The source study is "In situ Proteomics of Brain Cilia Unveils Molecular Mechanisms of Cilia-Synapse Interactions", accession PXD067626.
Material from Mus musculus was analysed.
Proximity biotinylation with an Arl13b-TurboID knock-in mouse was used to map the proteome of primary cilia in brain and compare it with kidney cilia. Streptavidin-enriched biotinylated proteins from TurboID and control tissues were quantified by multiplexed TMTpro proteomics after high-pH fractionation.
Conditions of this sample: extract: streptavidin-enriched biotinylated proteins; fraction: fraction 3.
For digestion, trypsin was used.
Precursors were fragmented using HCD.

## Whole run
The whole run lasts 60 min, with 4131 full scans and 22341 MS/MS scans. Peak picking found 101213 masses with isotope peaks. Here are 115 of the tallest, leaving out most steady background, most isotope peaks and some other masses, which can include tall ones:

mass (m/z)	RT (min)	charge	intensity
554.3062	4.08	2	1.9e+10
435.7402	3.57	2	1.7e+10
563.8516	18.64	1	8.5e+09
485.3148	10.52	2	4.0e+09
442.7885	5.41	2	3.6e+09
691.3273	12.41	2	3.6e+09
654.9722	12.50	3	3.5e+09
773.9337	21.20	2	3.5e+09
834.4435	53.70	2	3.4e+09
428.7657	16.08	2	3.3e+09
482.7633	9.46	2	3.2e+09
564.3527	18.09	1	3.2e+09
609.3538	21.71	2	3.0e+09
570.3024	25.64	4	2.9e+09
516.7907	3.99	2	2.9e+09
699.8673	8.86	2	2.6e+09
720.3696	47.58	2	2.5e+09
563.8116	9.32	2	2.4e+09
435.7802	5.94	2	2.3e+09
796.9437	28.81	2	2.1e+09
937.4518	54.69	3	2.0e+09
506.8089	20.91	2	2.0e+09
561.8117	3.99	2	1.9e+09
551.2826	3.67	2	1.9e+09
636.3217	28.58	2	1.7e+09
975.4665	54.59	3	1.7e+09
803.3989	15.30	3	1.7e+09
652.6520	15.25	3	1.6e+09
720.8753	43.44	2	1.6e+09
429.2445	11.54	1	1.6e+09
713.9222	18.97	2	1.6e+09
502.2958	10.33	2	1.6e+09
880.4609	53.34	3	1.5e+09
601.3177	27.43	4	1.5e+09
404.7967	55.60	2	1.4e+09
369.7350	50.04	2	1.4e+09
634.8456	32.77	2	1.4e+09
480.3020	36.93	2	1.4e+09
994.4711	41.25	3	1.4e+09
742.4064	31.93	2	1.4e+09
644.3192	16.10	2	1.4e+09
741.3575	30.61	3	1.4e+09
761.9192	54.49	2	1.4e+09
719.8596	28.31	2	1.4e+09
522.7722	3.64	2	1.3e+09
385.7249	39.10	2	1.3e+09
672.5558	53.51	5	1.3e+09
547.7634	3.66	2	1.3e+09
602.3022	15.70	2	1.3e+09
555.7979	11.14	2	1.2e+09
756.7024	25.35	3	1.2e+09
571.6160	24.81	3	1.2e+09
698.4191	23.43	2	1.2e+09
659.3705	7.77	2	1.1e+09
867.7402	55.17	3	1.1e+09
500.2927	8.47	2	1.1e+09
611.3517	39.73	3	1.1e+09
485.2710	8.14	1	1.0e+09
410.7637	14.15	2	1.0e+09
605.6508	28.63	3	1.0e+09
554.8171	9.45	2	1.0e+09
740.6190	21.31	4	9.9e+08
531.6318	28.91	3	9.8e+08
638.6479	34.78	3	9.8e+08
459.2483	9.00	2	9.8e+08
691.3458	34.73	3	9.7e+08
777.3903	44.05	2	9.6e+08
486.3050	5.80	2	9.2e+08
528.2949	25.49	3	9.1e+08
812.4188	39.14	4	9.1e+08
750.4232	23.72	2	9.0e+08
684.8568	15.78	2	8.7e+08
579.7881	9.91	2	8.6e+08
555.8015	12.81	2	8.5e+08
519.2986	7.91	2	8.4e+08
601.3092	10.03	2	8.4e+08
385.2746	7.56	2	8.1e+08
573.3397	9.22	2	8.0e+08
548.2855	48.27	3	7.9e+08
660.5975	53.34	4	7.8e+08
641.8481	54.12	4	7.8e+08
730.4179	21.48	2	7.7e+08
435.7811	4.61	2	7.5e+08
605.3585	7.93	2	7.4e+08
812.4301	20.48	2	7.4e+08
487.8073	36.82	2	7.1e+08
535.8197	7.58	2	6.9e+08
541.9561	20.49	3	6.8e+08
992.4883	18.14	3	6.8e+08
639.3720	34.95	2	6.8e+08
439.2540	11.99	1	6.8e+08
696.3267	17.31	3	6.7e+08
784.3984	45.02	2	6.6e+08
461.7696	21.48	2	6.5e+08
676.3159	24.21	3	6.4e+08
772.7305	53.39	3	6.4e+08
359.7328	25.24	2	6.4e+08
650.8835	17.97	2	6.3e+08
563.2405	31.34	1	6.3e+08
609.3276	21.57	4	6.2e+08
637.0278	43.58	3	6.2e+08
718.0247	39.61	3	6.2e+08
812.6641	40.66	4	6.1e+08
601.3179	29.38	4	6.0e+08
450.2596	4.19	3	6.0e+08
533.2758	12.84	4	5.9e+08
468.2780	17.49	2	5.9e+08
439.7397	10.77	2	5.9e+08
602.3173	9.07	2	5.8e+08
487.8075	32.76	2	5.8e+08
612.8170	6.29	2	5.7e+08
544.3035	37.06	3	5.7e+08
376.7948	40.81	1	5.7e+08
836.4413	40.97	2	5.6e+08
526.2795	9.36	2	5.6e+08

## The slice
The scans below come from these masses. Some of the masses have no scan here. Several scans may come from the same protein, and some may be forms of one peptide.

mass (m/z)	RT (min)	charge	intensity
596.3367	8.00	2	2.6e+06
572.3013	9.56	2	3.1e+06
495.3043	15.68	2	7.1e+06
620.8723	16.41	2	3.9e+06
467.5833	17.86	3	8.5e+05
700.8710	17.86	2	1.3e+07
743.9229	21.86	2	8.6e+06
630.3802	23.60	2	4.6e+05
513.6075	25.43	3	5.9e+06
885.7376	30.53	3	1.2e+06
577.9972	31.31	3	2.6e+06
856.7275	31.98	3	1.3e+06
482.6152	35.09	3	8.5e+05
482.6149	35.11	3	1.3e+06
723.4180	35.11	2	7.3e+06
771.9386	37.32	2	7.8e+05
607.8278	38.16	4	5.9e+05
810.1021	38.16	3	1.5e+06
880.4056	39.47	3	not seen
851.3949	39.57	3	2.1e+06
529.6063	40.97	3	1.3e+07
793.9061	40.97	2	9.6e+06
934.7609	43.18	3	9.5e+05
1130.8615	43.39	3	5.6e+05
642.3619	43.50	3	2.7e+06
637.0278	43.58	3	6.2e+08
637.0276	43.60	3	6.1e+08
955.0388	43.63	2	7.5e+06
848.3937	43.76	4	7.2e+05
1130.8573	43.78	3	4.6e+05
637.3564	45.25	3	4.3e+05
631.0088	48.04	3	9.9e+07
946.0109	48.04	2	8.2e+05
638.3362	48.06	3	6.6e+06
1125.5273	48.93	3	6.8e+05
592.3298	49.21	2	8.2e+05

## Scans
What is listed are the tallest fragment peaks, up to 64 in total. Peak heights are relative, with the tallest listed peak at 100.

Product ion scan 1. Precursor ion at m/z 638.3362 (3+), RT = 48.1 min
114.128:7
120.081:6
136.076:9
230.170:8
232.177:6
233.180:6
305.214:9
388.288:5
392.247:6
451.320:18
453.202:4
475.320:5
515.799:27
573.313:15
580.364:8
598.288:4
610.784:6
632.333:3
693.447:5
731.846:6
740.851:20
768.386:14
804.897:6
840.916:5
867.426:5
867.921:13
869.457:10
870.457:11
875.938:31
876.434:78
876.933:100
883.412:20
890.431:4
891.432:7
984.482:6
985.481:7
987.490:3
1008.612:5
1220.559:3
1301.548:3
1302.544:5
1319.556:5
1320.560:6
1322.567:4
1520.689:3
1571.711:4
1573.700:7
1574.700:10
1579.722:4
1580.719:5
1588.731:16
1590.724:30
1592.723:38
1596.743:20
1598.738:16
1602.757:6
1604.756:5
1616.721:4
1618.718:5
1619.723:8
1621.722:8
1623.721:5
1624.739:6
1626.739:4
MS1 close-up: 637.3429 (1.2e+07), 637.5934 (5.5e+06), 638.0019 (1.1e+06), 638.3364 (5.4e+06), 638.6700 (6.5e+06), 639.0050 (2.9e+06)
Identified fragments:
451.320 → y1 +K(+304.21)
580.364 → y2 +E
693.447 → y3 +I
1008.612 → y6 +AML
573.313 → y7^2+ +D(+21.98)
392.247 → b1 +(+304.21)-S
768.386 → b4 +FND
1220.559 → b8
632.333 → p-18^3+
120.081 → immonium F
305.214 → whole tag
Ranking:
1. (+304.21)-SFNDDAMLIEK(+304.21) with a sodium ion in place of a proton (+21.982 Da) (unlocalised) | uncertain, 40%
From: Methylcrotonoyl-CoA carboxylase subunit alpha, mitochondrial (Mccc1, Q99MR8), if the peptide is right

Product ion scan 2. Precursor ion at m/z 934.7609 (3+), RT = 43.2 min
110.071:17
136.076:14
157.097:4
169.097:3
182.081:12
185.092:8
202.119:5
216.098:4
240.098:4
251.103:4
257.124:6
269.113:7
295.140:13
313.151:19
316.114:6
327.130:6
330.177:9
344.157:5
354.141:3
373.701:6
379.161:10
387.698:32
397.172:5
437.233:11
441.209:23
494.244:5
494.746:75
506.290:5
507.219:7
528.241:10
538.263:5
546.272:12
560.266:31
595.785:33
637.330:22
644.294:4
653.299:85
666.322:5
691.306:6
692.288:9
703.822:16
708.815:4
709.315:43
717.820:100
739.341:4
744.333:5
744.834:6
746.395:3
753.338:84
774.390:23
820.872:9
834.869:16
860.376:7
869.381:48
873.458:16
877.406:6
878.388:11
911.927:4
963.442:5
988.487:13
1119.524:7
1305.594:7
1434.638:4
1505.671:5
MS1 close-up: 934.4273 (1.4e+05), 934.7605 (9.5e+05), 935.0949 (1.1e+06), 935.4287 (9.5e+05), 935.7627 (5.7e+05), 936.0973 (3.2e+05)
Identified fragments:
182.081 → y1 +Y
269.113 → y2 +S
397.172 → y3 +Q
709.315 → y6 +PSQ
877.406 → y8 +PA
506.290 → b2 +(+304.21)-NS
637.330 → b3 +M
774.390 → b4 +H
387.698 → b4^2+
873.458 → b5 +V
437.233 → b5^2+
988.487 → b6 +D
494.746 → b6^2+
1119.524 → b7 +M
560.266 → b7^2+
595.785 → b8^2+ +A
1305.594 → b9 +D
653.299 → b9^2+
1434.638 → b10 +E
717.820 → b10^2+
1505.671 → b11 +A
753.338 → b11^2+
834.869 → b12^2+ +Y
878.388 → b13^2+ +S
963.442 → b15^2+ +IG
251.103 → y2-18
379.161 → y3-18
507.219 → y4-18
691.306 → y6-18
692.288 → y6-17
860.376 → y8-17
644.294 → b9-18^2+
708.815 → b10-18^2+
744.333 → b11-18^2+
869.381 → b13-18^2+
746.395 → a4
157.097 → int. PS-28
169.097 → int. PA
185.092 → int. PS
216.098 → int. SQ
257.124 → int. QQ
295.140 → int. PSQ-18
313.151 → int. PSQ
316.114 → int. ADE
344.157 → int. SQQ
441.209 → int. PSQQ
528.241 → int. PSQQS
110.071 → immonium H
136.076 → immonium Y
744.834 → b11-18^2+ 13C
Ranking:
1. (+304.21)-NSMHVDMADEAYSIGPAPSQQSY | secure, 99%
From: Methylcrotonoyl-CoA carboxylase subunit alpha, mitochondrial (Mccc1, Q99MR8)

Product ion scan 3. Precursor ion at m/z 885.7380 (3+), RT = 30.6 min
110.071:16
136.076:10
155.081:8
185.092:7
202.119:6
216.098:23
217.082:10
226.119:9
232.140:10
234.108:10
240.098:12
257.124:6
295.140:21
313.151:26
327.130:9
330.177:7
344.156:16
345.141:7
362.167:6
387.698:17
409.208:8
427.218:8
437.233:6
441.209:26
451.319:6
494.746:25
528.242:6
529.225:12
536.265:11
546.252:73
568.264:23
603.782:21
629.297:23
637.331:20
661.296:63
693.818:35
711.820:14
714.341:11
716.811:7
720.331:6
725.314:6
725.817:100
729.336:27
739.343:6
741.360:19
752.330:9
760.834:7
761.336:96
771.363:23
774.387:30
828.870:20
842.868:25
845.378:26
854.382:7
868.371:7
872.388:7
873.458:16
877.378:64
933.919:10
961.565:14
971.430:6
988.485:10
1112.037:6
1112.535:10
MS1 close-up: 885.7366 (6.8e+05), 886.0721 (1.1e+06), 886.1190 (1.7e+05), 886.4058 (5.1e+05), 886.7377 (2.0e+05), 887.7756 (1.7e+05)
Relative to scan 2, the neutral mass is about 147.07 Da lighter. The peaks in common include scan 2's b3, b4, b4^2+, b5, b5^2+, b6 and b6^2+. Moved by the same mass, divided by the ion's charge: scan 2's b12^2+ to 761.336 (b11^2+ here).
Identified fragments:
234.108 → y2 +QS
362.167 → y3 +Q
546.252 → y5 +PS
714.341 → y7 +PA
771.363 → y8 +G
637.331 → b3 +(+304.21)-NSM
774.387 → b4 +H
387.698 → b4^2+
873.458 → b5 +V
437.233 → b5^2+
988.485 → b6 +D
494.746 → b6^2+
568.264 → b7^2+ +M(+15.99)
603.782 → b8^2+ +A
661.296 → b9^2+ +D
725.817 → b10^2+ +E
761.336 → b11^2+ +A
842.868 → b12^2+ +Y
971.430 → b15^2+ +SIG
216.098 → y2-18
217.082 → y2-17
344.156 → y3-18
345.141 → y3-17
528.242 → y5-18
529.225 → y5-17
716.811 → b10-18^2+
752.330 → b11-18^2+
877.378 → b13-18^2+
933.919 → b14-18^2+
155.081 → int. GP
185.092 → int. PS
226.119 → int. GPA
257.124 → int. QQ
295.140 → int. PSQ-18
313.151 → int. PSQ
441.209 → int. PSQQ
110.071 → immonium H
136.076 → immonium Y
Ranking:
1. (+304.21)-NSMHVDM(+15.99)ADEAYSIGPAPSQQS | secure, 99%
From: Methylcrotonoyl-CoA carboxylase subunit alpha, mitochondrial (Mccc1, Q99MR8)

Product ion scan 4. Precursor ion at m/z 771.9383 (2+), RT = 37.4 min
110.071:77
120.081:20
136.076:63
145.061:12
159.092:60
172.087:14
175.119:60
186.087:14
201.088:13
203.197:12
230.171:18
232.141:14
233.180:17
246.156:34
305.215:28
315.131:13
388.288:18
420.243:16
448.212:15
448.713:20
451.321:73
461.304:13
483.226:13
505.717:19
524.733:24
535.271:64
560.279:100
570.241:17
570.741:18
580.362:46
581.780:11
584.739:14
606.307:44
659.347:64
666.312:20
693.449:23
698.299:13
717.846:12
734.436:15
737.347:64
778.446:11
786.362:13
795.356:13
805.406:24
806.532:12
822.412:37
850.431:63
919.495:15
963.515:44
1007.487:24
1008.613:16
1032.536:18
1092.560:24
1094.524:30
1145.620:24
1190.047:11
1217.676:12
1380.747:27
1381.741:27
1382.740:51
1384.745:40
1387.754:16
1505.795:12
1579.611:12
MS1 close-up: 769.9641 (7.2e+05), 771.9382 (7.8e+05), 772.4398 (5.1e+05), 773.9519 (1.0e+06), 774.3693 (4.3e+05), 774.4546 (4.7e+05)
Identified fragments:
451.321 → y1 +K(+304.21)
580.362 → y2 +E
693.449 → y3 +I
806.532 → y4 +L
1008.613 → y6 +AM
420.243 → b1 +(+304.21)-D
535.271 → b2 +D
606.307 → b3 +A
737.347 → b4 +M
850.431 → b5 +L
963.515 → b6 +I
1092.560 → b7 +E
305.215 → whole tag
Ranking:
1. (+304.21)-DDAMLIEK(+304.21) | secure, 99%
From: Methylcrotonoyl-CoA carboxylase subunit alpha, mitochondrial (Mccc1, Q99MR8)

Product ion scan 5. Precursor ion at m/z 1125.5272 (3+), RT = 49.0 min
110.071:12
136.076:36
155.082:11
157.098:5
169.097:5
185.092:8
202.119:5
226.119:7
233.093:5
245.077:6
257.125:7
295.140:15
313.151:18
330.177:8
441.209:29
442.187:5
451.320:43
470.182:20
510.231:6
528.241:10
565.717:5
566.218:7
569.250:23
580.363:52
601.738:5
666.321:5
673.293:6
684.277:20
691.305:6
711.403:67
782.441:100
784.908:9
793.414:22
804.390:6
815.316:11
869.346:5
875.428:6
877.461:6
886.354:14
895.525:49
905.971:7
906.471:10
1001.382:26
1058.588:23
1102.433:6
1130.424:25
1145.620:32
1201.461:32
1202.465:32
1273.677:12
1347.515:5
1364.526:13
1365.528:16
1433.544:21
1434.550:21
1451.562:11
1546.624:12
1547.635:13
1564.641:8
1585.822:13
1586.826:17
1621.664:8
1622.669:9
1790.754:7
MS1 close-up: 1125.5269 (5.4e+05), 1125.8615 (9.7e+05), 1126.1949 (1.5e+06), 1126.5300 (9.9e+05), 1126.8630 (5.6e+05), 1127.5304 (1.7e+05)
Identified fragments:
451.320 → y1 +K(+304.21)
580.363 → y2 +E
711.403 → y3 +M
782.441 → y4 +A
895.525 → y5 +L
1058.588 → y6 +Y
1145.620 → y7 +S
1273.677 → y8 +Q
1585.822 → y11 +PSQ
793.414 → y11^2+
877.461 → y13^2+ +PA
905.971 → y14^2+ +G
470.182 → b4
569.250 → b5 +V
684.277 → b6 +D
815.316 → b7 +M
886.354 → b8 +A
1001.382 → b9 +D
1130.424 → b10 +E
565.717 → b10^2+
1201.461 → b11 +A
1364.526 → b12 +Y
1451.562 → b13 +S
1564.641 → b14 +I
1621.664 → b15 +G
784.908 → y11-17^2+
1433.544 → b13-18
1546.624 → b14-18
442.187 → a4
1102.433 → a10
155.082 → int. GP
157.098 → int. PS-28
169.097 → int. PA
185.092 → int. PS
226.119 → int. GPA
245.077 → int. DE
257.125 → int. QQ
295.140 → int. PSQ-18
313.151 → int. PSQ
441.209 → int. PSQQ
528.241 → int. PSQQS
691.305 → int. PSQQSY
110.071 → immonium H
136.076 → immonium Y
906.471 → y14^2+ 13C
1202.465 → b11 13C
1365.528 → b12 13C
1434.550 → b13-18 13C
1547.635 → b14-18 13C
1586.826 → y11 13C
1622.669 → b15 13C
Ranking:
1. NSMHVDMADEAYSIGPAPSQQSYLAMEK(+304.21) | secure, 99%
From: Methylcrotonoyl-CoA carboxylase subunit alpha, mitochondrial (Mccc1, Q99MR8)

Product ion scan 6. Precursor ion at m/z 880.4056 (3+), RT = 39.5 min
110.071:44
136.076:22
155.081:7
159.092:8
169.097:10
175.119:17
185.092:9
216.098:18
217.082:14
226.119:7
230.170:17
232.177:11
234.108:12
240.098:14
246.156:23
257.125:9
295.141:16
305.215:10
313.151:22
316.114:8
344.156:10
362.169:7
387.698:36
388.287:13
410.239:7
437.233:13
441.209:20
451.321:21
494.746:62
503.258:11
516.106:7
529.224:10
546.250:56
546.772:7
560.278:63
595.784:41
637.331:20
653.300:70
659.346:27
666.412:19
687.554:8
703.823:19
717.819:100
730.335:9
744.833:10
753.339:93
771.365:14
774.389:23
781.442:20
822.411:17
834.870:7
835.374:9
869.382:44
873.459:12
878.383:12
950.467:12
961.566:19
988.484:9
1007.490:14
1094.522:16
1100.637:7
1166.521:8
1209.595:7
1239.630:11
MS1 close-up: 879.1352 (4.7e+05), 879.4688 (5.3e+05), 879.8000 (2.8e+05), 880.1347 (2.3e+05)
Compared with scan 3, this peptide measures about 16.00 Da lighter. Recurring here: scan 3's b5, b5^2+, b6, b6^2+, y2, y3, y5 and y8. Moved by the same mass, divided by the ion's charge: scan 3's b8^2+ to 595.784, b9^2+ to 653.300, b10^2+ to 717.819, b11^2+ to 753.339, b12^2+ to 834.870.
Identified fragments:
234.108 → y2 +QS
362.169 → y3 +Q
546.250 → y5 +PS
771.365 → y8 +GPA
637.331 → b3 +(+304.21)-NSM
774.389 → b4 +H
387.698 → b4^2+
873.459 → b5 +V
437.233 → b5^2+
988.484 → b6 +D
494.746 → b6^2+
595.784 → b8^2+ +MA
653.300 → b9^2+ +D
717.819 → b10^2+ +E
753.339 → b11^2+ +A
834.870 → b12^2+ +Y
878.383 → b13^2+ +S
216.098 → y2-18
217.082 → y2-17
344.156 → y3-18
529.224 → y5-17
869.382 → b13-18^2+
155.081 → int. GP
169.097 → int. PA
185.092 → int. PS
226.119 → int. GPA
257.125 → int. QQ
295.141 → int. PSQ-18
313.151 → int. PSQ
316.114 → int. ADE
441.209 → int. PSQQ
110.071 → immonium H
136.076 → immonium Y
305.215 → whole tag
835.374 → b12^2+ 13C
Ranking:
1. (+304.21)-NSMHVDMADEAYSIGPAPSQQS | secure, 99%
From: Methylcrotonoyl-CoA carboxylase subunit alpha, mitochondrial (Mccc1, Q99MR8)

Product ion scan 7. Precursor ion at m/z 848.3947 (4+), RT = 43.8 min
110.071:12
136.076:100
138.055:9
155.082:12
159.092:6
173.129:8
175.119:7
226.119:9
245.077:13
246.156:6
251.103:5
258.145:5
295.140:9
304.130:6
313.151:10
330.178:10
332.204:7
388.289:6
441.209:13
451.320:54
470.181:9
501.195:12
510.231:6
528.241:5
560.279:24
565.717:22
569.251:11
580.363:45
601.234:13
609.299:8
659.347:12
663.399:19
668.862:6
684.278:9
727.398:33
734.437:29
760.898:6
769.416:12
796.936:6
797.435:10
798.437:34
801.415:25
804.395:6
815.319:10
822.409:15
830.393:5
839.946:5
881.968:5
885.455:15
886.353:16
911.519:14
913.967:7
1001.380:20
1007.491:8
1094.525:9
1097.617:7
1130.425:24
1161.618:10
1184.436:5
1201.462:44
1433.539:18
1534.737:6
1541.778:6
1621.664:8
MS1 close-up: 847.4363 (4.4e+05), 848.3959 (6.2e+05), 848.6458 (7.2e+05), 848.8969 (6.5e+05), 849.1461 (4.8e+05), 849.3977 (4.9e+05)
Relative to scan 5, the neutral mass is about 15.99 Da heavier. Recurring here: that scan's b8, b9, b10, b10^2+, b11, b15, y1 and y2. Moved by the same mass, divided by the ion's charge: scan 5's y3 to 727.398, y4 to 798.437, y5 to 911.519, y7 to 1161.618, y11^2+ to 801.415.
Identified fragments:
451.320 → y1 +K(+304.21)
580.363 → y2 +E
727.398 → y3 +M(+15.99)
798.437 → y4 +A
911.519 → y5 +L
1161.618 → y7 +SY
801.415 → y11^2+
885.455 → y13^2+ +PA
913.967 → y14^2+ +G
470.181 → b4
569.251 → b5 +V
684.278 → b6 +D
815.319 → b7 +M
886.353 → b8 +A
1001.380 → b9 +D
501.195 → b9^2+
1130.425 → b10 +E
565.717 → b10^2+
1201.462 → b11 +A
601.234 → b11^2+
1621.664 → b15
663.399 → y3-64
734.437 → y4-64
1097.617 → y7-64
769.416 → y11-64^2+
881.968 → y14-64^2+
1184.436 → b11-17
1433.539 → b13-18
155.082 → int. GP
226.119 → int. GPA
245.077 → int. DE
251.103 → int. YS
258.145 → int. SIG
295.140 → int. PSQ-18
313.151 → int. PSQ
441.209 → int. PSQQ
528.241 → int. PSQQS
609.299 → int. PAPSQQ
110.071 → immonium H
136.076 → immonium Y
Ranking:
1. NSMHVDMADEAYSIGPAPSQQSYLAM(+15.99)EK(+304.21) | secure, 99%
From: Methylcrotonoyl-CoA carboxylase subunit alpha, mitochondrial (Mccc1, Q99MR8)

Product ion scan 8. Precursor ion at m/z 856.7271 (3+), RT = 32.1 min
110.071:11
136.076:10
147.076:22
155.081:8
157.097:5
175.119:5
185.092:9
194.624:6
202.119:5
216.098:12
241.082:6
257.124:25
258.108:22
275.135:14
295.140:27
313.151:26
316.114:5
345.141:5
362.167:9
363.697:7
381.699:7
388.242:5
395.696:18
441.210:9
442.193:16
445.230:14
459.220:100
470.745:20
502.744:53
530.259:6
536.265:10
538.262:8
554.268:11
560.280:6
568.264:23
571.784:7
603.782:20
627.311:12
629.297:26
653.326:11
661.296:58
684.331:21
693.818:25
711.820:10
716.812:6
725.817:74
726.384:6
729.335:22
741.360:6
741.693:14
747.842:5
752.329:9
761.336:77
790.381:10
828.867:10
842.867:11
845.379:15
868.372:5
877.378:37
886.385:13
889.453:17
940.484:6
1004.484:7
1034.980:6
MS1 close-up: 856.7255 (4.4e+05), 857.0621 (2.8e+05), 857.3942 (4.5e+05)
Compared with scan 3, this peptide measures about 87.03 Da lighter. Recurring here: scan 3's b7^2+, b8^2+, b9^2+, b10^2+, b11^2+ and b12^2+. Moved by the same mass: scan 3's y2 to 147.076 (y1 here), y3 to 275.135 (y2 here), y5 to 459.220 (y4 here), y7 to 627.311 (y6 here), y8 to 684.331 (y7 here).
Identified fragments:
147.076 → y1 +Q
275.135 → y2 +Q
362.167 → y3 +S
459.220 → y4 +P
530.259 → y5 +A
627.311 → y6 +P
684.331 → y7 +G
653.326 → b3 +(+304.21)-NSM(+15.99)
790.381 → b4 +H
395.696 → b4^2+
889.453 → b5 +V
445.230 → b5^2+
1004.484 → b6 +D
502.744 → b6^2+
568.264 → b7^2+ +M
603.782 → b8^2+ +A
661.296 → b9^2+ +D
725.817 → b10^2+ +E
761.336 → b11^2+ +A
842.867 → b12^2+ +Y
886.385 → b13^2+ +S
257.124 → y2-18
258.108 → y2-17
345.141 → y3-17
441.210 → y4-18
442.193 → y4-17
726.384 → b4-64
940.484 → b6-64
716.812 → b10-18^2+
752.329 → b11-18^2+
877.378 → b13-18^2+
155.081 → int. GP
157.097 → int. PS-28
185.092 → int. PS
216.098 → int. SQ
295.140 → int. PSQ-18
313.151 → int. PSQ
316.114 → int. ADE
110.071 → immonium H
136.076 → immonium Y
Ranking:
1. (+304.21)-NSM(+15.99)HVDMADEAYSIGPAPSQQ | secure, 98%
From: Methylcrotonoyl-CoA carboxylase subunit alpha, mitochondrial (Mccc1, Q99MR8)

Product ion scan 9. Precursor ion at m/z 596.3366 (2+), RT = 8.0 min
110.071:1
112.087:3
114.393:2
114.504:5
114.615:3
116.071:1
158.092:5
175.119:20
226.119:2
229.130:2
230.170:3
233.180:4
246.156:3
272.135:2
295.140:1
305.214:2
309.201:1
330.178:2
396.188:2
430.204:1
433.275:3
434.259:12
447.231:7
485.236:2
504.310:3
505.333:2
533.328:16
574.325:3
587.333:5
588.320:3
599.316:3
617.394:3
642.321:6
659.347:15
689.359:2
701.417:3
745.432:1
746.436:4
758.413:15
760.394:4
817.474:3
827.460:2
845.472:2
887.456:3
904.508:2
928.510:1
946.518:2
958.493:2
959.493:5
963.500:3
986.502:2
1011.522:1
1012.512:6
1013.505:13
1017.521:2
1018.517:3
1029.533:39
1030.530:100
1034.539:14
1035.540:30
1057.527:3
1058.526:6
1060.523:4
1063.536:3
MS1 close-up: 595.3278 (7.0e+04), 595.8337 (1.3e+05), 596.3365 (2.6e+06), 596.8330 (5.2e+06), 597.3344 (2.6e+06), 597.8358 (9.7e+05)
Identified fragments:
175.119 → y1 +R
246.156 → y2 +A
659.347 → y7
330.178 → y7^2+
758.413 → y8 +V
434.259 → b1 +(+304.21)-E
533.328 → b2 +V
701.417 → b4 +PA
845.472 → b6 +GS
946.518 → b7 +T
158.092 → y1-17
229.130 → y2-17
642.321 → y7-17
827.460 → b6-18
928.510 → b7-18
505.333 → a2
817.474 → a6
587.333 → p-18^2+
226.119 → int. PAG
485.236 → int. PAGSTA
112.087 → immonium R-17
305.214 → whole tag
Ranking:
1. (+304.21)-EVPAGSTAR | secure, 99%
From: Phosphatase and actin regulator 4 (Phactr4, Q501J7)

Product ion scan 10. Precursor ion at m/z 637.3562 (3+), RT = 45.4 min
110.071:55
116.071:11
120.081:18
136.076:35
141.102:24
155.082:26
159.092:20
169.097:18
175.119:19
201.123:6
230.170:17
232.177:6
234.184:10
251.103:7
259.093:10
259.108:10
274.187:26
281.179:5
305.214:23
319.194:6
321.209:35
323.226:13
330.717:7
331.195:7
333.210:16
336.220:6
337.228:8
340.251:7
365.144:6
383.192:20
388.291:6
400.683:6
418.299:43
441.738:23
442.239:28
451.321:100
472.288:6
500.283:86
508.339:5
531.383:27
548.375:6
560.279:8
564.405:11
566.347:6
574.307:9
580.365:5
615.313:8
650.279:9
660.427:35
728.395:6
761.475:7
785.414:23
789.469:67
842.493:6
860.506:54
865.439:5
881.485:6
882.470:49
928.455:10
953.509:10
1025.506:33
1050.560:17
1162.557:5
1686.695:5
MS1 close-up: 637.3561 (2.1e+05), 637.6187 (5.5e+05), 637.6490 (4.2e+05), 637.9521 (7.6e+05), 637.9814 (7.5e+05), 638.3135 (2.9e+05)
Identified fragments:
175.119 → y1 +R
274.187 → y2 +V
500.283 → y4 +PE
615.313 → y5 +N(+0.98)
728.395 → y6 +I
785.414 → y7 +G
882.470 → y8 +P
441.738 → y8^2+
953.509 → y9 +A
1050.560 → y10 +P
418.299 → b1 +(+304.21)-I
531.383 → b2 +I
660.427 → b3 +E
789.469 → b4 +E
860.506 → b5 +A
865.439 → y8-17
842.493 → b5-18
761.475 → a4
141.102 → int. AP-28
155.082 → int. PG
169.097 → int. AP
259.093 → int. EE
383.192 → int. PGIN(+0.98)
305.214 → whole tag
Ranking:
1. (+304.21)-IIEEAPAPGIN(+0.98)PEVR | secure, 99%
From: Methylcrotonoyl-CoA carboxylase subunit alpha, mitochondrial (Mccc1, Q99MR8)

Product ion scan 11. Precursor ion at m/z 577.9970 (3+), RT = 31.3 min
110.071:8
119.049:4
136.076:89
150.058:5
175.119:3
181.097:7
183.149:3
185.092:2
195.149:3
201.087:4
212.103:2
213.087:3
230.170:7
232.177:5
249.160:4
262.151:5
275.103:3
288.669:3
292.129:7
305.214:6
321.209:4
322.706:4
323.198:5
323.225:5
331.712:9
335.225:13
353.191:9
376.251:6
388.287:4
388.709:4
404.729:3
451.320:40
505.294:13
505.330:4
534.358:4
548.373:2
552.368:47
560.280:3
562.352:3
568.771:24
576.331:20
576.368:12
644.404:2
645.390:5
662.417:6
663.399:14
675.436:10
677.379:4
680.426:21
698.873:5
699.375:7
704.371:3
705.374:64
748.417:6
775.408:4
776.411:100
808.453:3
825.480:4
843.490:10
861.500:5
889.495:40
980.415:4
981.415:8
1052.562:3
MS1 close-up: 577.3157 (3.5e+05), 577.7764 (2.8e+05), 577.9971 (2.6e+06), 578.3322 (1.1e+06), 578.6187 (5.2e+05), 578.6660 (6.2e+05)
Identified fragments:
451.320 → y1 +K(+304.21)
552.368 → y2 +T
680.426 → y3 +Q
843.490 → y4 +Y
376.251 → b1 +(+304.21)-A
505.294 → b2 +E
576.331 → b3 +A
705.374 → b4 +E
776.411 → b5 +A
889.495 → b6 +L
1052.562 → b7 +Y
534.358 → y2-18
662.417 → y3-18
663.399 → y3-17
331.712 → y3-18^2+
825.480 → y4-18
677.379 → a4
748.417 → a5
861.500 → a6
201.087 → int. EA
292.129 → int. YQ
136.076 → immonium Y
305.214 → whole tag
Ranking:
1. (+304.21)-AEAEALYQTK(+304.21) | secure, 99%
From: Keratin, type II cytoskeletal 71 (Krt71, Q9R0H5) (or a close relative), a common contaminant

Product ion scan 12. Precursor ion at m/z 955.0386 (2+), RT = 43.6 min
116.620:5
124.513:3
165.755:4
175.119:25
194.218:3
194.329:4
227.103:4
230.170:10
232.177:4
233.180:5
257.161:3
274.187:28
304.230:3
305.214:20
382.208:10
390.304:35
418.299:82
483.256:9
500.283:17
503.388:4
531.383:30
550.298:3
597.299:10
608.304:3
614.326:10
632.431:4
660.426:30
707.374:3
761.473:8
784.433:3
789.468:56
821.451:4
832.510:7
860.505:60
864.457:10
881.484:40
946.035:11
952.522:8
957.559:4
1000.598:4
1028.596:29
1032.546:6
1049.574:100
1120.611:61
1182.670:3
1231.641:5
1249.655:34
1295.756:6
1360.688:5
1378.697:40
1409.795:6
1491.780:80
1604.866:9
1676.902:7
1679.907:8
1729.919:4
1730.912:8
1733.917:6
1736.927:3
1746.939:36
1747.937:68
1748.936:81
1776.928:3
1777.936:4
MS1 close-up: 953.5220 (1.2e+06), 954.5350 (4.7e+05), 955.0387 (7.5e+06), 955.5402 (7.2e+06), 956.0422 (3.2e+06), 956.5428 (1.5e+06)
Relative to scan 10, the neutral mass is about 0.98 Da lighter. Recurring here: scan 10's b1, b2, b3, b4, b5, y1, y2 and y4. Shifted by that mass: that scan's y5 to 614.326, y7 to 784.433, y8 to 881.484, y9 to 952.522, y10 to 1049.574.
Identified fragments:
175.119 → y1 +R
274.187 → y2 +V
500.283 → y4 +PE
614.326 → y5 +N
784.433 → y7 +GI
881.484 → y8 +P
952.522 → y9 +A
1049.574 → y10 +P
1120.611 → y11 +A
1249.655 → y12 +E
1378.697 → y13 +E
1491.780 → y14 +I
418.299 → b1 +(+304.21)-I
531.383 → b2 +I
660.426 → b3 +E
789.468 → b4 +E
860.505 → b5 +A
957.559 → b6 +P
1028.596 → b7 +A
1182.670 → b9 +PG
1295.756 → b10 +I
1409.795 → b11 +N
257.161 → y2-17
483.256 → y4-17
597.299 → y5-17
864.457 → y8-17
1032.546 → y10-17
1231.641 → y12-18
1360.688 → y13-18
390.304 → a1
503.388 → a2
632.431 → a3
761.473 → a4
832.510 → a5
1000.598 → a7
946.035 → p-18^2+
227.103 → int. PE
382.208 → int. PGIN
550.298 → int. PAPGIN
608.304 → int. PGINPE
305.214 → whole tag
Ranking:
1. (+304.21)-IIEEAPAPGINPEVR | secure, 99%
From: Methylcrotonoyl-CoA carboxylase subunit alpha, mitochondrial (Mccc1, Q99MR8)

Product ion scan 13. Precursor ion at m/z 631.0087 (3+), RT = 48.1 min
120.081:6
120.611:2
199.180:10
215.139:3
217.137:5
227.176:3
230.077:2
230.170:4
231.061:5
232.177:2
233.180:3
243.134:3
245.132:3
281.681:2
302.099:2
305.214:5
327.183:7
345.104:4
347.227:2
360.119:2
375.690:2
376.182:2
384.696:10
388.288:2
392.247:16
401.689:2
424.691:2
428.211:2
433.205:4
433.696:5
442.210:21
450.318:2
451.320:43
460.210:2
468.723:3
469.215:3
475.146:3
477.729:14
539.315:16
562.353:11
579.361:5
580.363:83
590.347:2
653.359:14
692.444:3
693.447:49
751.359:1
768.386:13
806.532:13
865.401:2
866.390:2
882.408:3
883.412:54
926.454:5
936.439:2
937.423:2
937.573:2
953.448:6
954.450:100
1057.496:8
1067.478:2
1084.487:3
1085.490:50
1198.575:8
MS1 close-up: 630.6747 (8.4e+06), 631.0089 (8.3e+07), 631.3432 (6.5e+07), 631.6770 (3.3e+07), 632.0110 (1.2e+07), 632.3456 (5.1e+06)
Compared with scan 4, this peptide measures about 348.14 Da heavier. Shared peaks include scan 4's y1, y2, y3 and y4. Shifted by that mass: that scan's b1 to 768.386 (b4 here), b2 to 883.412 (b5 here), b3 to 954.450 (b6 here), b4 to 1085.490 (b7 here), b5 to 1198.575 (b8 here).
Identified fragments:
451.320 → y1 +K(+304.21)
580.363 → y2 +E
693.447 → y3 +I
347.227 → y3^2+
806.532 → y4 +L
937.573 → y5 +M
392.247 → b1 +(+304.21)-S
539.315 → b2 +F
653.359 → b3 +N
768.386 → b4 +D
883.412 → b5 +D
954.450 → b6 +A
1085.490 → b7 +M
1198.575 → b8 +L
562.353 → y2-18
281.681 → y2-18^2+
751.359 → b4-17
865.401 → b5-18
866.390 → b5-17
936.439 → b6-18
937.423 → b6-17
1067.478 → b7-18
926.454 → a6
1057.496 → a7
199.180 → int. LI-28
215.139 → int. IE-28
217.137 → int. ML-28
227.176 → int. LI
230.077 → int. ND
231.061 → int. DD
243.134 → int. IE
245.132 → int. ML
302.099 → int. DDA
345.104 → int. NDD
120.081 → immonium F
305.214 → whole tag
Ranking:
1. (+304.21)-SFNDDAMLIEK(+304.21) | secure, 99%
From: Methylcrotonoyl-CoA carboxylase subunit alpha, mitochondrial (Mccc1, Q99MR8)

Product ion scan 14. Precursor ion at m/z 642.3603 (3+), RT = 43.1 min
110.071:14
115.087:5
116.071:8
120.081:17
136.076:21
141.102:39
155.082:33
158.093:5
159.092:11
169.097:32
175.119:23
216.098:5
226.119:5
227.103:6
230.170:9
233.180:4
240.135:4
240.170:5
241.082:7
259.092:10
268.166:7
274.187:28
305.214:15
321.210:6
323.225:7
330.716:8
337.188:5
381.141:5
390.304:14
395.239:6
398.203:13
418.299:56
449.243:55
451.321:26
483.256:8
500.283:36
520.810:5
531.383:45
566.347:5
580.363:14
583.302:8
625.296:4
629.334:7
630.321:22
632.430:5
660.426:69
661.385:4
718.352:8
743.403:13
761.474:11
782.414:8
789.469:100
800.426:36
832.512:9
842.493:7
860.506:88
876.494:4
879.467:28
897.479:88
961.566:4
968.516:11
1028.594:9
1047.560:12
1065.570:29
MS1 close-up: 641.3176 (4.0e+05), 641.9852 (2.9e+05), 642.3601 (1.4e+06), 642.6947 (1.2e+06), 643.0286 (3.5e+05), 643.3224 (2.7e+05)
Identified fragments: nothing assigned
Ranking: not identified

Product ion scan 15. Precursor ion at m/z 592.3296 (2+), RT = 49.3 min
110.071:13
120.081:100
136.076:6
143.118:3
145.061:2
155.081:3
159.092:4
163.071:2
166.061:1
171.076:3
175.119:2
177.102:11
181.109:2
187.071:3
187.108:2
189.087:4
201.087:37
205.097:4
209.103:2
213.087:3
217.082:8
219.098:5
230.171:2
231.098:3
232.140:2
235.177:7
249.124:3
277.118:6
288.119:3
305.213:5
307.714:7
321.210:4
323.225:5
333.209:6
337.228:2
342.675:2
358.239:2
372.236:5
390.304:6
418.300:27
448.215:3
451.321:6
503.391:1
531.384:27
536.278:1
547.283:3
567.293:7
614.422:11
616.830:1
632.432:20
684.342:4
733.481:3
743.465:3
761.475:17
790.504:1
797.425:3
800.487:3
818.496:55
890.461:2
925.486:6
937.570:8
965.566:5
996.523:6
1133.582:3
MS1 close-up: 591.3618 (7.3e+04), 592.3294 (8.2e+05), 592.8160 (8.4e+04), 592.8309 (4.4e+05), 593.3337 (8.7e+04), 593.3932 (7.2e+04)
Identified fragments:
219.098 → y2 +EA
418.300 → b1 +(+304.21)-I
531.384 → b2 +I
632.432 → b3 +T
761.475 → b4 +E
818.496 → b5 +G
965.566 → b6 +F
201.087 → y2-18
614.422 → b3-18
743.465 → b4-18
800.487 → b5-18
390.304 → a1
503.391 → a2
733.481 → a4
790.504 → a5
937.570 → a6
177.102 → int. GF-28
187.071 → int. EG
205.097 → int. GF
213.087 → int. TE-18
231.098 → int. TE
249.124 → int. FE-28
277.118 → int. FE
288.119 → int. TEG
120.081 → immonium F
305.213 → whole tag
Ranking:
1. (+304.21)-IITEGFEA | secure, 98%
From: T-complex protein 1 subunit zeta (Cct6a, P80317)

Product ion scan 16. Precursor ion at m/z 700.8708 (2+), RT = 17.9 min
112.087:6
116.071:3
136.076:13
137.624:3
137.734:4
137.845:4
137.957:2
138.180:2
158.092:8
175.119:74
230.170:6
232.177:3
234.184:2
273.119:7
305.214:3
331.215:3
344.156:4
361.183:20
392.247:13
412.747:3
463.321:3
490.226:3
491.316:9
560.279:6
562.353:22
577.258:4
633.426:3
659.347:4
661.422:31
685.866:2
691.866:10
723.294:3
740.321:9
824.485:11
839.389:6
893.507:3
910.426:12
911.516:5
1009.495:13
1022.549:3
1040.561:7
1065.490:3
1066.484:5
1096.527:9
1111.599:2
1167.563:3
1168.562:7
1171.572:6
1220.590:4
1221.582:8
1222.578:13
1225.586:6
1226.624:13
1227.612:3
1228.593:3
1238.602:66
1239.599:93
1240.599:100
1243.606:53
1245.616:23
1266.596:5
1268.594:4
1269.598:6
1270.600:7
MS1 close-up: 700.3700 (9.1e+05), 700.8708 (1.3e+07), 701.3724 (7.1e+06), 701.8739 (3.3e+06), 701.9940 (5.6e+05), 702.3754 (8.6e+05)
Identified fragments:
175.119 → y1 +R
361.183 → y3 +AD
490.226 → y4 +E
577.258 → y5 +S
740.321 → y6 +Y
839.389 → y7 +V
910.426 → y8 +A
1009.495 → y9 +V
392.247 → b1 +(+304.21)-S
491.316 → b2 +V
562.353 → b3 +A
661.422 → b4 +V
824.485 → b5 +Y
911.516 → b6 +S
1040.561 → b7 +E
1111.599 → b8 +A
1226.624 → b9 +D
158.092 → y1-17
273.119 → y2-17
344.156 → y3-17
723.294 → y6-17
893.507 → b6-18
1022.549 → b7-18
463.321 → a2
633.426 → a4
691.866 → p-18^2+
112.087 → immonium R-17
136.076 → immonium Y
305.214 → whole tag
Ranking:
1. (+304.21)-SVAVYSEADR | secure, 99%
From: Methylcrotonoyl-CoA carboxylase subunit alpha, mitochondrial (Mccc1, Q99MR8)

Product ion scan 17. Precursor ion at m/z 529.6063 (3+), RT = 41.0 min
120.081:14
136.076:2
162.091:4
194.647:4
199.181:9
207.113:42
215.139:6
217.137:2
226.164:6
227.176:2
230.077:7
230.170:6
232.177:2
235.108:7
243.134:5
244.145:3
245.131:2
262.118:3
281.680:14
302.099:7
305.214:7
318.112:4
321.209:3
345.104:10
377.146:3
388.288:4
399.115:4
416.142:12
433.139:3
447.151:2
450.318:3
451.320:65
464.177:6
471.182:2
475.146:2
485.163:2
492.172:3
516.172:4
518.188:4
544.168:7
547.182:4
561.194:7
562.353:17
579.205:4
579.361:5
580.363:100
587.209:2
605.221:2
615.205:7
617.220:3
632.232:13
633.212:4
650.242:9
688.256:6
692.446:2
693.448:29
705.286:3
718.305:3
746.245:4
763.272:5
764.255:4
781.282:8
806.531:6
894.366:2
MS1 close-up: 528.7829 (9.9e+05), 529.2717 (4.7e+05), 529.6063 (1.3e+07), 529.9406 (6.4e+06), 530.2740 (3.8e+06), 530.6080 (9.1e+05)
Relative to scan 13, this peptide measures about 304.21 Da lighter. Recurring here: that scan's y1, y2, y3 and y4. Shifted by that mass: scan 13's b2 to 235.108, b4 to 464.177, b5 to 579.205, b6 to 650.242, b7 to 781.282.
Identified fragments:
451.320 → y1 +K(+304.21)
226.164 → y1^2+
580.363 → y2 +E
693.448 → y3 +I
806.531 → y4 +L
235.108 → b2 +SF
464.177 → b4 +ND
579.205 → b5 +D
650.242 → b6 +A
781.282 → b7 +M
894.366 → b8 +L
562.353 → y2-18
281.680 → y2-18^2+
447.151 → b4-17
561.194 → b5-18
632.232 → b6-18
633.212 → b6-17
763.272 → b7-18
764.255 → b7-17
207.113 → a2
199.181 → int. LI-28
215.139 → int. IE-28
217.137 → int. ML-28
227.176 → int. LI
230.077 → int. ND
243.134 → int. IE
245.131 → int. ML
262.118 → int. FN
302.099 → int. DDA
318.112 → int. DAM
345.104 → int. NDD
377.146 → int. FND
416.142 → int. NDDA
433.139 → int. DDAM
492.172 → int. FNDD
120.081 → immonium F
305.214 → whole tag
Ranking:
1. SFNDDAMLIEK(+304.21) | secure, 99%
From: Methylcrotonoyl-CoA carboxylase subunit alpha, mitochondrial (Mccc1, Q99MR8)

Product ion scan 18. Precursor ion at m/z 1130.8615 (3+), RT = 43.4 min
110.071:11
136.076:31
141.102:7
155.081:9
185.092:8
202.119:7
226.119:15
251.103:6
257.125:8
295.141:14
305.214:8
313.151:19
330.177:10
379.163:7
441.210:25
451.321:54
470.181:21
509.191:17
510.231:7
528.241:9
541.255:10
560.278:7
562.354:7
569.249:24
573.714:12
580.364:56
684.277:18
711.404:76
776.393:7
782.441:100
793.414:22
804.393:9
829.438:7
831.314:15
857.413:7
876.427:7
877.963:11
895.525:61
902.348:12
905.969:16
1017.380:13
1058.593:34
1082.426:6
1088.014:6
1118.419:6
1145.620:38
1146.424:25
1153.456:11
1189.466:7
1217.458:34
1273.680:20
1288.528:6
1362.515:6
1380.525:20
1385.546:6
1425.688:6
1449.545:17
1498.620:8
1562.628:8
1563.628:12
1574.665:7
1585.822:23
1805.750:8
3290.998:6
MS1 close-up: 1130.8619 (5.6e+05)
Same neutral mass as scan 7, in a different charge state and at about the same time. A modification may sit on another residue here, which would move the fragments between the two sites. Shared peaks include that scan's b4, b5, b6, y1 and y2.
Identified fragments:
451.321 → y1 +K(+304.21)
580.364 → y2 +E
711.404 → y3 +M
782.441 → y4 +A
895.525 → y5 +L
1058.593 → y6 +Y
1145.620 → y7 +S
1273.680 → y8 +Q
1585.822 → y11 +PSQ
793.414 → y11^2+
905.969 → y14^2+ +GPA
470.181 → b4
569.249 → b5 +V
684.277 → b6 +D
831.314 → b7 +M(+15.99)
902.348 → b8 +A
1017.380 → b9 +D
509.191 → b9^2+
1146.424 → b10 +E
573.714 → b10^2+
1217.458 → b11 +A
1380.525 → b12 +Y
1805.750 → b17
562.354 → y2-18
1082.426 → b10-64
1153.456 → b11-64
1362.515 → b12-18
1449.545 → b13-18
1562.628 → b14-18
541.255 → a5
1118.419 → a10
1189.466 → a11
155.081 → int. GP
185.092 → int. PS
226.119 → int. GPA
251.103 → int. YS
257.125 → int. QQ
295.141 → int. PSQ-18
313.151 → int. PSQ
379.163 → int. QSY
441.210 → int. PSQQ
528.241 → int. PSQQS
110.071 → immonium H
136.076 → immonium Y
305.214 → whole tag
1563.628 → b14-18 13C
Ranking:
1. NSMHVDM(+15.99)ADEAYSIGPAPSQQSYLAMEK(+304.21) | secure, 99%
From: Methylcrotonoyl-CoA carboxylase subunit alpha, mitochondrial (Mccc1, Q99MR8)

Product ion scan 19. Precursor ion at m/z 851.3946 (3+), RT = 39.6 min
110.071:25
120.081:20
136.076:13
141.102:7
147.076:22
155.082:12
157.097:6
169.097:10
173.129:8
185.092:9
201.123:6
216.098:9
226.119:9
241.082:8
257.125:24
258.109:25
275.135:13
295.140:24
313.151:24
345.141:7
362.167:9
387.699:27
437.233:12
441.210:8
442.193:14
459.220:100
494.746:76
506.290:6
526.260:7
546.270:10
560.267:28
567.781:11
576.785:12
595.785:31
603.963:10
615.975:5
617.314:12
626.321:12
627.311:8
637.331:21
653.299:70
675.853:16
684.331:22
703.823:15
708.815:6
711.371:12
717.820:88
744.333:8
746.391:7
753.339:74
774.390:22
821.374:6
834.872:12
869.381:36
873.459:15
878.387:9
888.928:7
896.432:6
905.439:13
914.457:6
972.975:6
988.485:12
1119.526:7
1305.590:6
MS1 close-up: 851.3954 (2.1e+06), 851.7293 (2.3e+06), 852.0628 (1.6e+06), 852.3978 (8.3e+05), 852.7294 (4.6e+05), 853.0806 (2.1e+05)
Relative to scan 8, the neutral mass is about 16.00 Da lighter. Recurring here: that scan's y1, y2, y3, y4, y6 and y7. Shifted by that mass, divided by the ion's charge: that scan's b3 to 637.331, b4 to 774.390, b4^2+ to 387.699, b5 to 873.459, b5^2+ to 437.233.
Identified fragments:
147.076 → y1 +Q
275.135 → y2 +Q
362.167 → y3 +S
459.220 → y4 +P
627.311 → y6 +PA
684.331 → y7 +G
506.290 → b2 +(+304.21)-NS
637.331 → b3 +M
774.390 → b4 +H
387.699 → b4^2+
873.459 → b5 +V
437.233 → b5^2+
988.485 → b6 +D
494.746 → b6^2+
1119.526 → b7 +M
560.267 → b7^2+
595.785 → b8^2+ +A
1305.590 → b9 +D
653.299 → b9^2+
717.820 → b10^2+ +E
753.339 → b11^2+ +A
834.872 → b12^2+ +Y
878.387 → b13^2+ +S
257.125 → y2-18
258.109 → y2-17
345.141 → y3-17
441.210 → y4-18
442.193 → y4-17
708.815 → b10-18^2+
744.333 → b11-18^2+
869.381 → b13-18^2+
746.391 → a4
141.102 → int. PA-28
155.082 → int. GP
157.097 → int. PS-28
169.097 → int. PA
173.129 → int. SI-28
185.092 → int. PS
201.123 → int. SI
216.098 → int. SQ
226.119 → int. GPA
295.140 → int. PSQ-18
313.151 → int. PSQ
110.071 → immonium H
136.076 → immonium Y
Ranking:
1. (+304.21)-NSMHVDMADEAYSIGPAPSQQ | secure, 99%
From: Methylcrotonoyl-CoA carboxylase subunit alpha, mitochondrial (Mccc1, Q99MR8)

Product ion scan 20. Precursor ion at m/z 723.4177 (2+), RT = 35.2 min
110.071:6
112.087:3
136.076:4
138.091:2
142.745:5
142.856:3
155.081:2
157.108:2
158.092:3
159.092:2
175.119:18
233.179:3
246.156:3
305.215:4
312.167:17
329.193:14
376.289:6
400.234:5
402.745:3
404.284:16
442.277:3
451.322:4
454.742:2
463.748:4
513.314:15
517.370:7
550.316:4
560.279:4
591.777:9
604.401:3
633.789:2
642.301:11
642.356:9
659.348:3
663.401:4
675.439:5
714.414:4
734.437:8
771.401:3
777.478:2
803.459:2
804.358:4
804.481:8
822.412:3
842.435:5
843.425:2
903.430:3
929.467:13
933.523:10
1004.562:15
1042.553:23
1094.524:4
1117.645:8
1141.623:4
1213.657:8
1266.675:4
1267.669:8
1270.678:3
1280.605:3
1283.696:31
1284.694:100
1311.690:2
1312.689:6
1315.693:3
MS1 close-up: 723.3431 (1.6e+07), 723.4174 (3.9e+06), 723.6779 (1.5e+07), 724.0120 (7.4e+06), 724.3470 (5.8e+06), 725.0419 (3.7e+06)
Identified fragments:
175.119 → y1 +R
329.193 → y3 +PG
442.277 → y4 +L
513.314 → y5 +A
642.356 → y6 +E
771.401 → y7 +E
842.435 → y8 +A
929.467 → y9 +S
1042.553 → y10 +I
404.284 → b1 +(+304.21)-V
517.370 → b2 +I
604.401 → b3 +S
675.439 → b4 +A
804.481 → b5 +E
933.523 → b6 +E
1004.562 → b7 +A
1117.645 → b8 +L
157.108 → y1-18
158.092 → y1-17
312.167 → y3-17
376.289 → a1
714.414 → p-18^2+
155.081 → int. PG
112.087 → immonium R-17
305.215 → whole tag
Ranking:
1. (+304.21)-VISAEEALPGR | secure, 99%
From: Mitochondrial peptide methionine sulfoxide reductase (Msra, Q9D6Y7)

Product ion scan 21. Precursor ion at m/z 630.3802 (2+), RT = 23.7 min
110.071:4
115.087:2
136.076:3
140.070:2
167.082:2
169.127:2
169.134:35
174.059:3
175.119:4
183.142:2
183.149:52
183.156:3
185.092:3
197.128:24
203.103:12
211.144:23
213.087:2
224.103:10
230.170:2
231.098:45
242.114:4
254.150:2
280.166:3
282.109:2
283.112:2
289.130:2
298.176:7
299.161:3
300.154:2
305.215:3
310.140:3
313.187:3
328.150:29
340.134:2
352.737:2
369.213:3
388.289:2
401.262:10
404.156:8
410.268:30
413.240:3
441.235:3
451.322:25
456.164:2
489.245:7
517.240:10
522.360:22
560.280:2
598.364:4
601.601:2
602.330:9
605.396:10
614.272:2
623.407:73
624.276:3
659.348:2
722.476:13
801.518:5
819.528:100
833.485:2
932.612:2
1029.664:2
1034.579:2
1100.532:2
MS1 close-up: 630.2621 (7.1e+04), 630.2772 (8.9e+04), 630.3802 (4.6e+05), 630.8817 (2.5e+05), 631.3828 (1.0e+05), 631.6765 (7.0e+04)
Identified fragments:
451.322 → y1 +K(+304.21)
522.360 → y2 +A
623.407 → y3 +T
722.476 → y4 +V
819.528 → y5 +P
410.268 → y5^2+
932.612 → y6 +I
1029.664 → y7 +P
231.098 → b2 +TE
328.150 → b3 +P
441.235 → b4 +I
605.396 → y3-18
352.737 → y4-18^2+
801.518 → y5-18
401.262 → y5-18^2+
213.087 → b2-18
310.140 → b3-18
203.103 → a2
300.154 → a3
413.240 → a4
169.134 → int. PV-28
183.149 → int. PI-28
197.128 → int. PV
211.144 → int. PI
280.166 → int. PVT-18
298.176 → int. PVT
369.213 → int. PVTA
305.215 → whole tag
Ranking:
1. TEPIPVTAK(+304.21) | secure, 99%
From: Mitochondrial peptide methionine sulfoxide reductase (Msra, Q9D6Y7)

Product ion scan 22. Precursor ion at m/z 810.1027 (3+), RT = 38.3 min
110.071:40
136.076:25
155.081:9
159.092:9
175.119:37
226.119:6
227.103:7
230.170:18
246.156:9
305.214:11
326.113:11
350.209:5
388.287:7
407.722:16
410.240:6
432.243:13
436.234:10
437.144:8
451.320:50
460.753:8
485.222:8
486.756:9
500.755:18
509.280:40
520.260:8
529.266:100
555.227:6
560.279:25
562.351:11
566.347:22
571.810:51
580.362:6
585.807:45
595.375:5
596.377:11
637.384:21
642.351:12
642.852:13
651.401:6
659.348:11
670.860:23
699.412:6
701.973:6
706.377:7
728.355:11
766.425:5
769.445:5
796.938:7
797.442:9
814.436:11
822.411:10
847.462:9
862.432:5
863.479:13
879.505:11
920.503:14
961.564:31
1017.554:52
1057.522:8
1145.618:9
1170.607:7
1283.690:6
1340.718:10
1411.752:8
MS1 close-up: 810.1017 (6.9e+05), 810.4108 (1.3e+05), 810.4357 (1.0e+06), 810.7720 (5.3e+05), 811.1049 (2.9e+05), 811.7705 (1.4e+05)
Identified fragments:
451.320 → y1 +K(+304.21)
566.347 → y2 +D
637.384 → y3 +A
766.425 → y4 +E
863.479 → y5 +P
432.243 → y5^2+
920.503 → y6 +G
460.753 → y6^2+
1017.554 → y7 +P
509.280 → y7^2+
1145.618 → y9 +GA
562.351 → b3 +(+304.21)-GLS
699.412 → b4 +H
350.209 → b4^2+
814.436 → b5 +D
407.722 → b5^2+
436.234 → b6^2+ +G
500.755 → b7^2+ +E
1057.522 → b8 +G
529.266 → b8^2+
1170.607 → b9 +L
585.807 → b9^2+
1283.690 → b10 +L
642.351 → b10^2+
1340.718 → b11 +G
670.860 → b11^2+
1411.752 → b12 +A
706.377 → b12^2+
520.260 → b8-18^2+
155.081 → int. PG
226.119 → int. GAP
227.103 → int. PE
110.071 → immonium H
305.214 → whole tag
642.852 → b10^2+ 13C
Ranking:
1. (+304.21)-GLSHDGEGLLGAPGPEADK(+304.21) | secure, 99%
From: Glutamate rich 3 (Erich3, F6QRE9)

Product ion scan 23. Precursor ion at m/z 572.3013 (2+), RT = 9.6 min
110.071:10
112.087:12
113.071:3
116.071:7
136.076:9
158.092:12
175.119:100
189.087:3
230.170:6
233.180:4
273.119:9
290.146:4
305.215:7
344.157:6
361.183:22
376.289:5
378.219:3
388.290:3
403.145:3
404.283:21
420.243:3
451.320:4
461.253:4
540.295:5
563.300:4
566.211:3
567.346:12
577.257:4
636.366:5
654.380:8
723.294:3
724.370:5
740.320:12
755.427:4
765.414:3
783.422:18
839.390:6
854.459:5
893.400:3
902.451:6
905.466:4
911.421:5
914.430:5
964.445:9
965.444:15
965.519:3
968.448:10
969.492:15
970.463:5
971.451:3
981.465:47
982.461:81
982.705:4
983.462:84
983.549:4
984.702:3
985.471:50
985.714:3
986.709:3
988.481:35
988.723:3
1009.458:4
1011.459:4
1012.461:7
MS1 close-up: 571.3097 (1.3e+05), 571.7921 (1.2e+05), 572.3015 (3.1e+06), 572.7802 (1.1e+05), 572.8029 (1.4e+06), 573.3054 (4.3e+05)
Against scan 16, the neutral mass is about 257.14 Da lighter. Recurring here: that scan's y1, y3, y5 and y6. Shifted by that mass: scan 16's b4 to 404.283 (b1 here), b5 to 567.346 (b2 here), b6 to 654.380 (b3 here), b7 to 783.422 (b4 here), b8 to 854.459 (b5 here).
Identified fragments:
175.119 → y1 +R
290.146 → y2 +D
361.183 → y3 +A
577.257 → y5 +SE
740.320 → y6 +Y
404.283 → b1 +(+304.21)-V
567.346 → b2 +Y
654.380 → b3 +S
783.422 → b4 +E
854.459 → b5 +A
969.492 → b6 +D
158.092 → y1-17
273.119 → y2-17
344.157 → y3-17
723.294 → y6-17
636.366 → b3-18
765.414 → b4-18
376.289 → a1
755.427 → a4
563.300 → p-18^2+
403.145 → int. SEAD
112.087 → immonium R-17
136.076 → immonium Y
305.215 → whole tag
Ranking:
1. (+304.21)-VYSEADR | secure, 99%
From: Methylcrotonoyl-CoA carboxylase subunit alpha, mitochondrial (Mccc1, Q99MR8)

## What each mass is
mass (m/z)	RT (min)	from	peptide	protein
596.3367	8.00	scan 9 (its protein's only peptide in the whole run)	(+304.21)-EVPAGSTAR	Phactr4 (rests on one peptide)
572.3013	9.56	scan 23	(+304.21)-VYSEADR	Mccc1
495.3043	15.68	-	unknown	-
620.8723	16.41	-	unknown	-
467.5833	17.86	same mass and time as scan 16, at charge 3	(+304.21)-SVAVYSEADR	Mccc1
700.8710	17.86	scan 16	(+304.21)-SVAVYSEADR	Mccc1
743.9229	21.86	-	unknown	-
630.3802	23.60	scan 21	TEPIPVTAK(+304.21)	Msra
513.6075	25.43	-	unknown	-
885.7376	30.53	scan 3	(+304.21)-NSMHVDM(+15.99)ADEAYSIGPAPSQQS	Mccc1
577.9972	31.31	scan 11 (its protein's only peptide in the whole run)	(+304.21)-AEAEALYQTK(+304.21)	Krt71 (or a close relative), a contaminant (rests on one peptide)
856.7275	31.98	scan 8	(+304.21)-NSM(+15.99)HVDMADEAYSIGPAPSQQ	Mccc1
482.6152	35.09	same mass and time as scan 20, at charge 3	(+304.21)-VISAEEALPGR	Msra
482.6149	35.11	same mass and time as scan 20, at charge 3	(+304.21)-VISAEEALPGR	Msra
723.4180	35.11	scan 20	(+304.21)-VISAEEALPGR	Msra
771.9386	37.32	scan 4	(+304.21)-DDAMLIEK(+304.21)	Mccc1
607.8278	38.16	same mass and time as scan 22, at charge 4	(+304.21)-GLSHDGEGLLGAPGPEADK(+304.21)	Erich3
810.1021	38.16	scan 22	(+304.21)-GLSHDGEGLLGAPGPEADK(+304.21)	Erich3
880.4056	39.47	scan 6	(+304.21)-NSMHVDMADEAYSIGPAPSQQS	Mccc1
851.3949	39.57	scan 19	(+304.21)-NSMHVDMADEAYSIGPAPSQQ	Mccc1
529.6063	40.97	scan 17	SFNDDAMLIEK(+304.21)	Mccc1
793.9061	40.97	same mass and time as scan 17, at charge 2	SFNDDAMLIEK(+304.21)	Mccc1
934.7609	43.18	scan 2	(+304.21)-NSMHVDMADEAYSIGPAPSQQSY	Mccc1
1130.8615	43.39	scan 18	NSMHVDM(+15.99)ADEAYSIGPAPSQQSYLAMEK(+304.21)	Mccc1
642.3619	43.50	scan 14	unknown	-
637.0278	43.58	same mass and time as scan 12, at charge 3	(+304.21)-IIEEAPAPGINPEVR	Mccc1
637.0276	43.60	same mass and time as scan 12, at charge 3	(+304.21)-IIEEAPAPGINPEVR	Mccc1
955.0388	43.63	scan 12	(+304.21)-IIEEAPAPGINPEVR	Mccc1
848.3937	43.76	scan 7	NSMHVDMADEAYSIGPAPSQQSYLAM(+15.99)EK(+304.21)	Mccc1
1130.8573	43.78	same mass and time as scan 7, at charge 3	NSMHVDMADEAYSIGPAPSQQSYLAM(+15.99)EK(+304.21)	Mccc1
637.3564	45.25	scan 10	(+304.21)-IIEEAPAPGIN(+0.98)PEVR	Mccc1
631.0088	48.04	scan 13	(+304.21)-SFNDDAMLIEK(+304.21)	Mccc1
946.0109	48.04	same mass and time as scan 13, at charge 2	(+304.21)-SFNDDAMLIEK(+304.21)	Mccc1
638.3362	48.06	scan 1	(+304.21)-SFNDDAMLIEK(+304.21) with a sodium ion in place of a proton (+21.982 Da); the site is not settled (only a guess)	Mccc1, if the peptide is right
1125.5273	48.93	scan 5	NSMHVDMADEAYSIGPAPSQQSYLAMEK(+304.21)	Mccc1
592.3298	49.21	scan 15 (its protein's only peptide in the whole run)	(+304.21)-IITEGFEA	Cct6a (rests on one peptide)

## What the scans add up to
- Scans 2, 3, 4, 5, 6, 7, 8, 10, 12, 13, 16, 17, 18, 19 and 23: 9 peptides of Methylcrotonoyl-CoA carboxylase subunit alpha, mitochondrial (Mccc1, Q99MR8). These scans cover residues 71-108, 234-244 and 281-295 of its 717 residues. Scan 1 may belong here too.
- Scans 20 and 21: 2 peptides of Mitochondrial peptide methionine sulfoxide reductase (Msra, Q9D6Y7). These scans cover residues 28-47 of its 233 residues.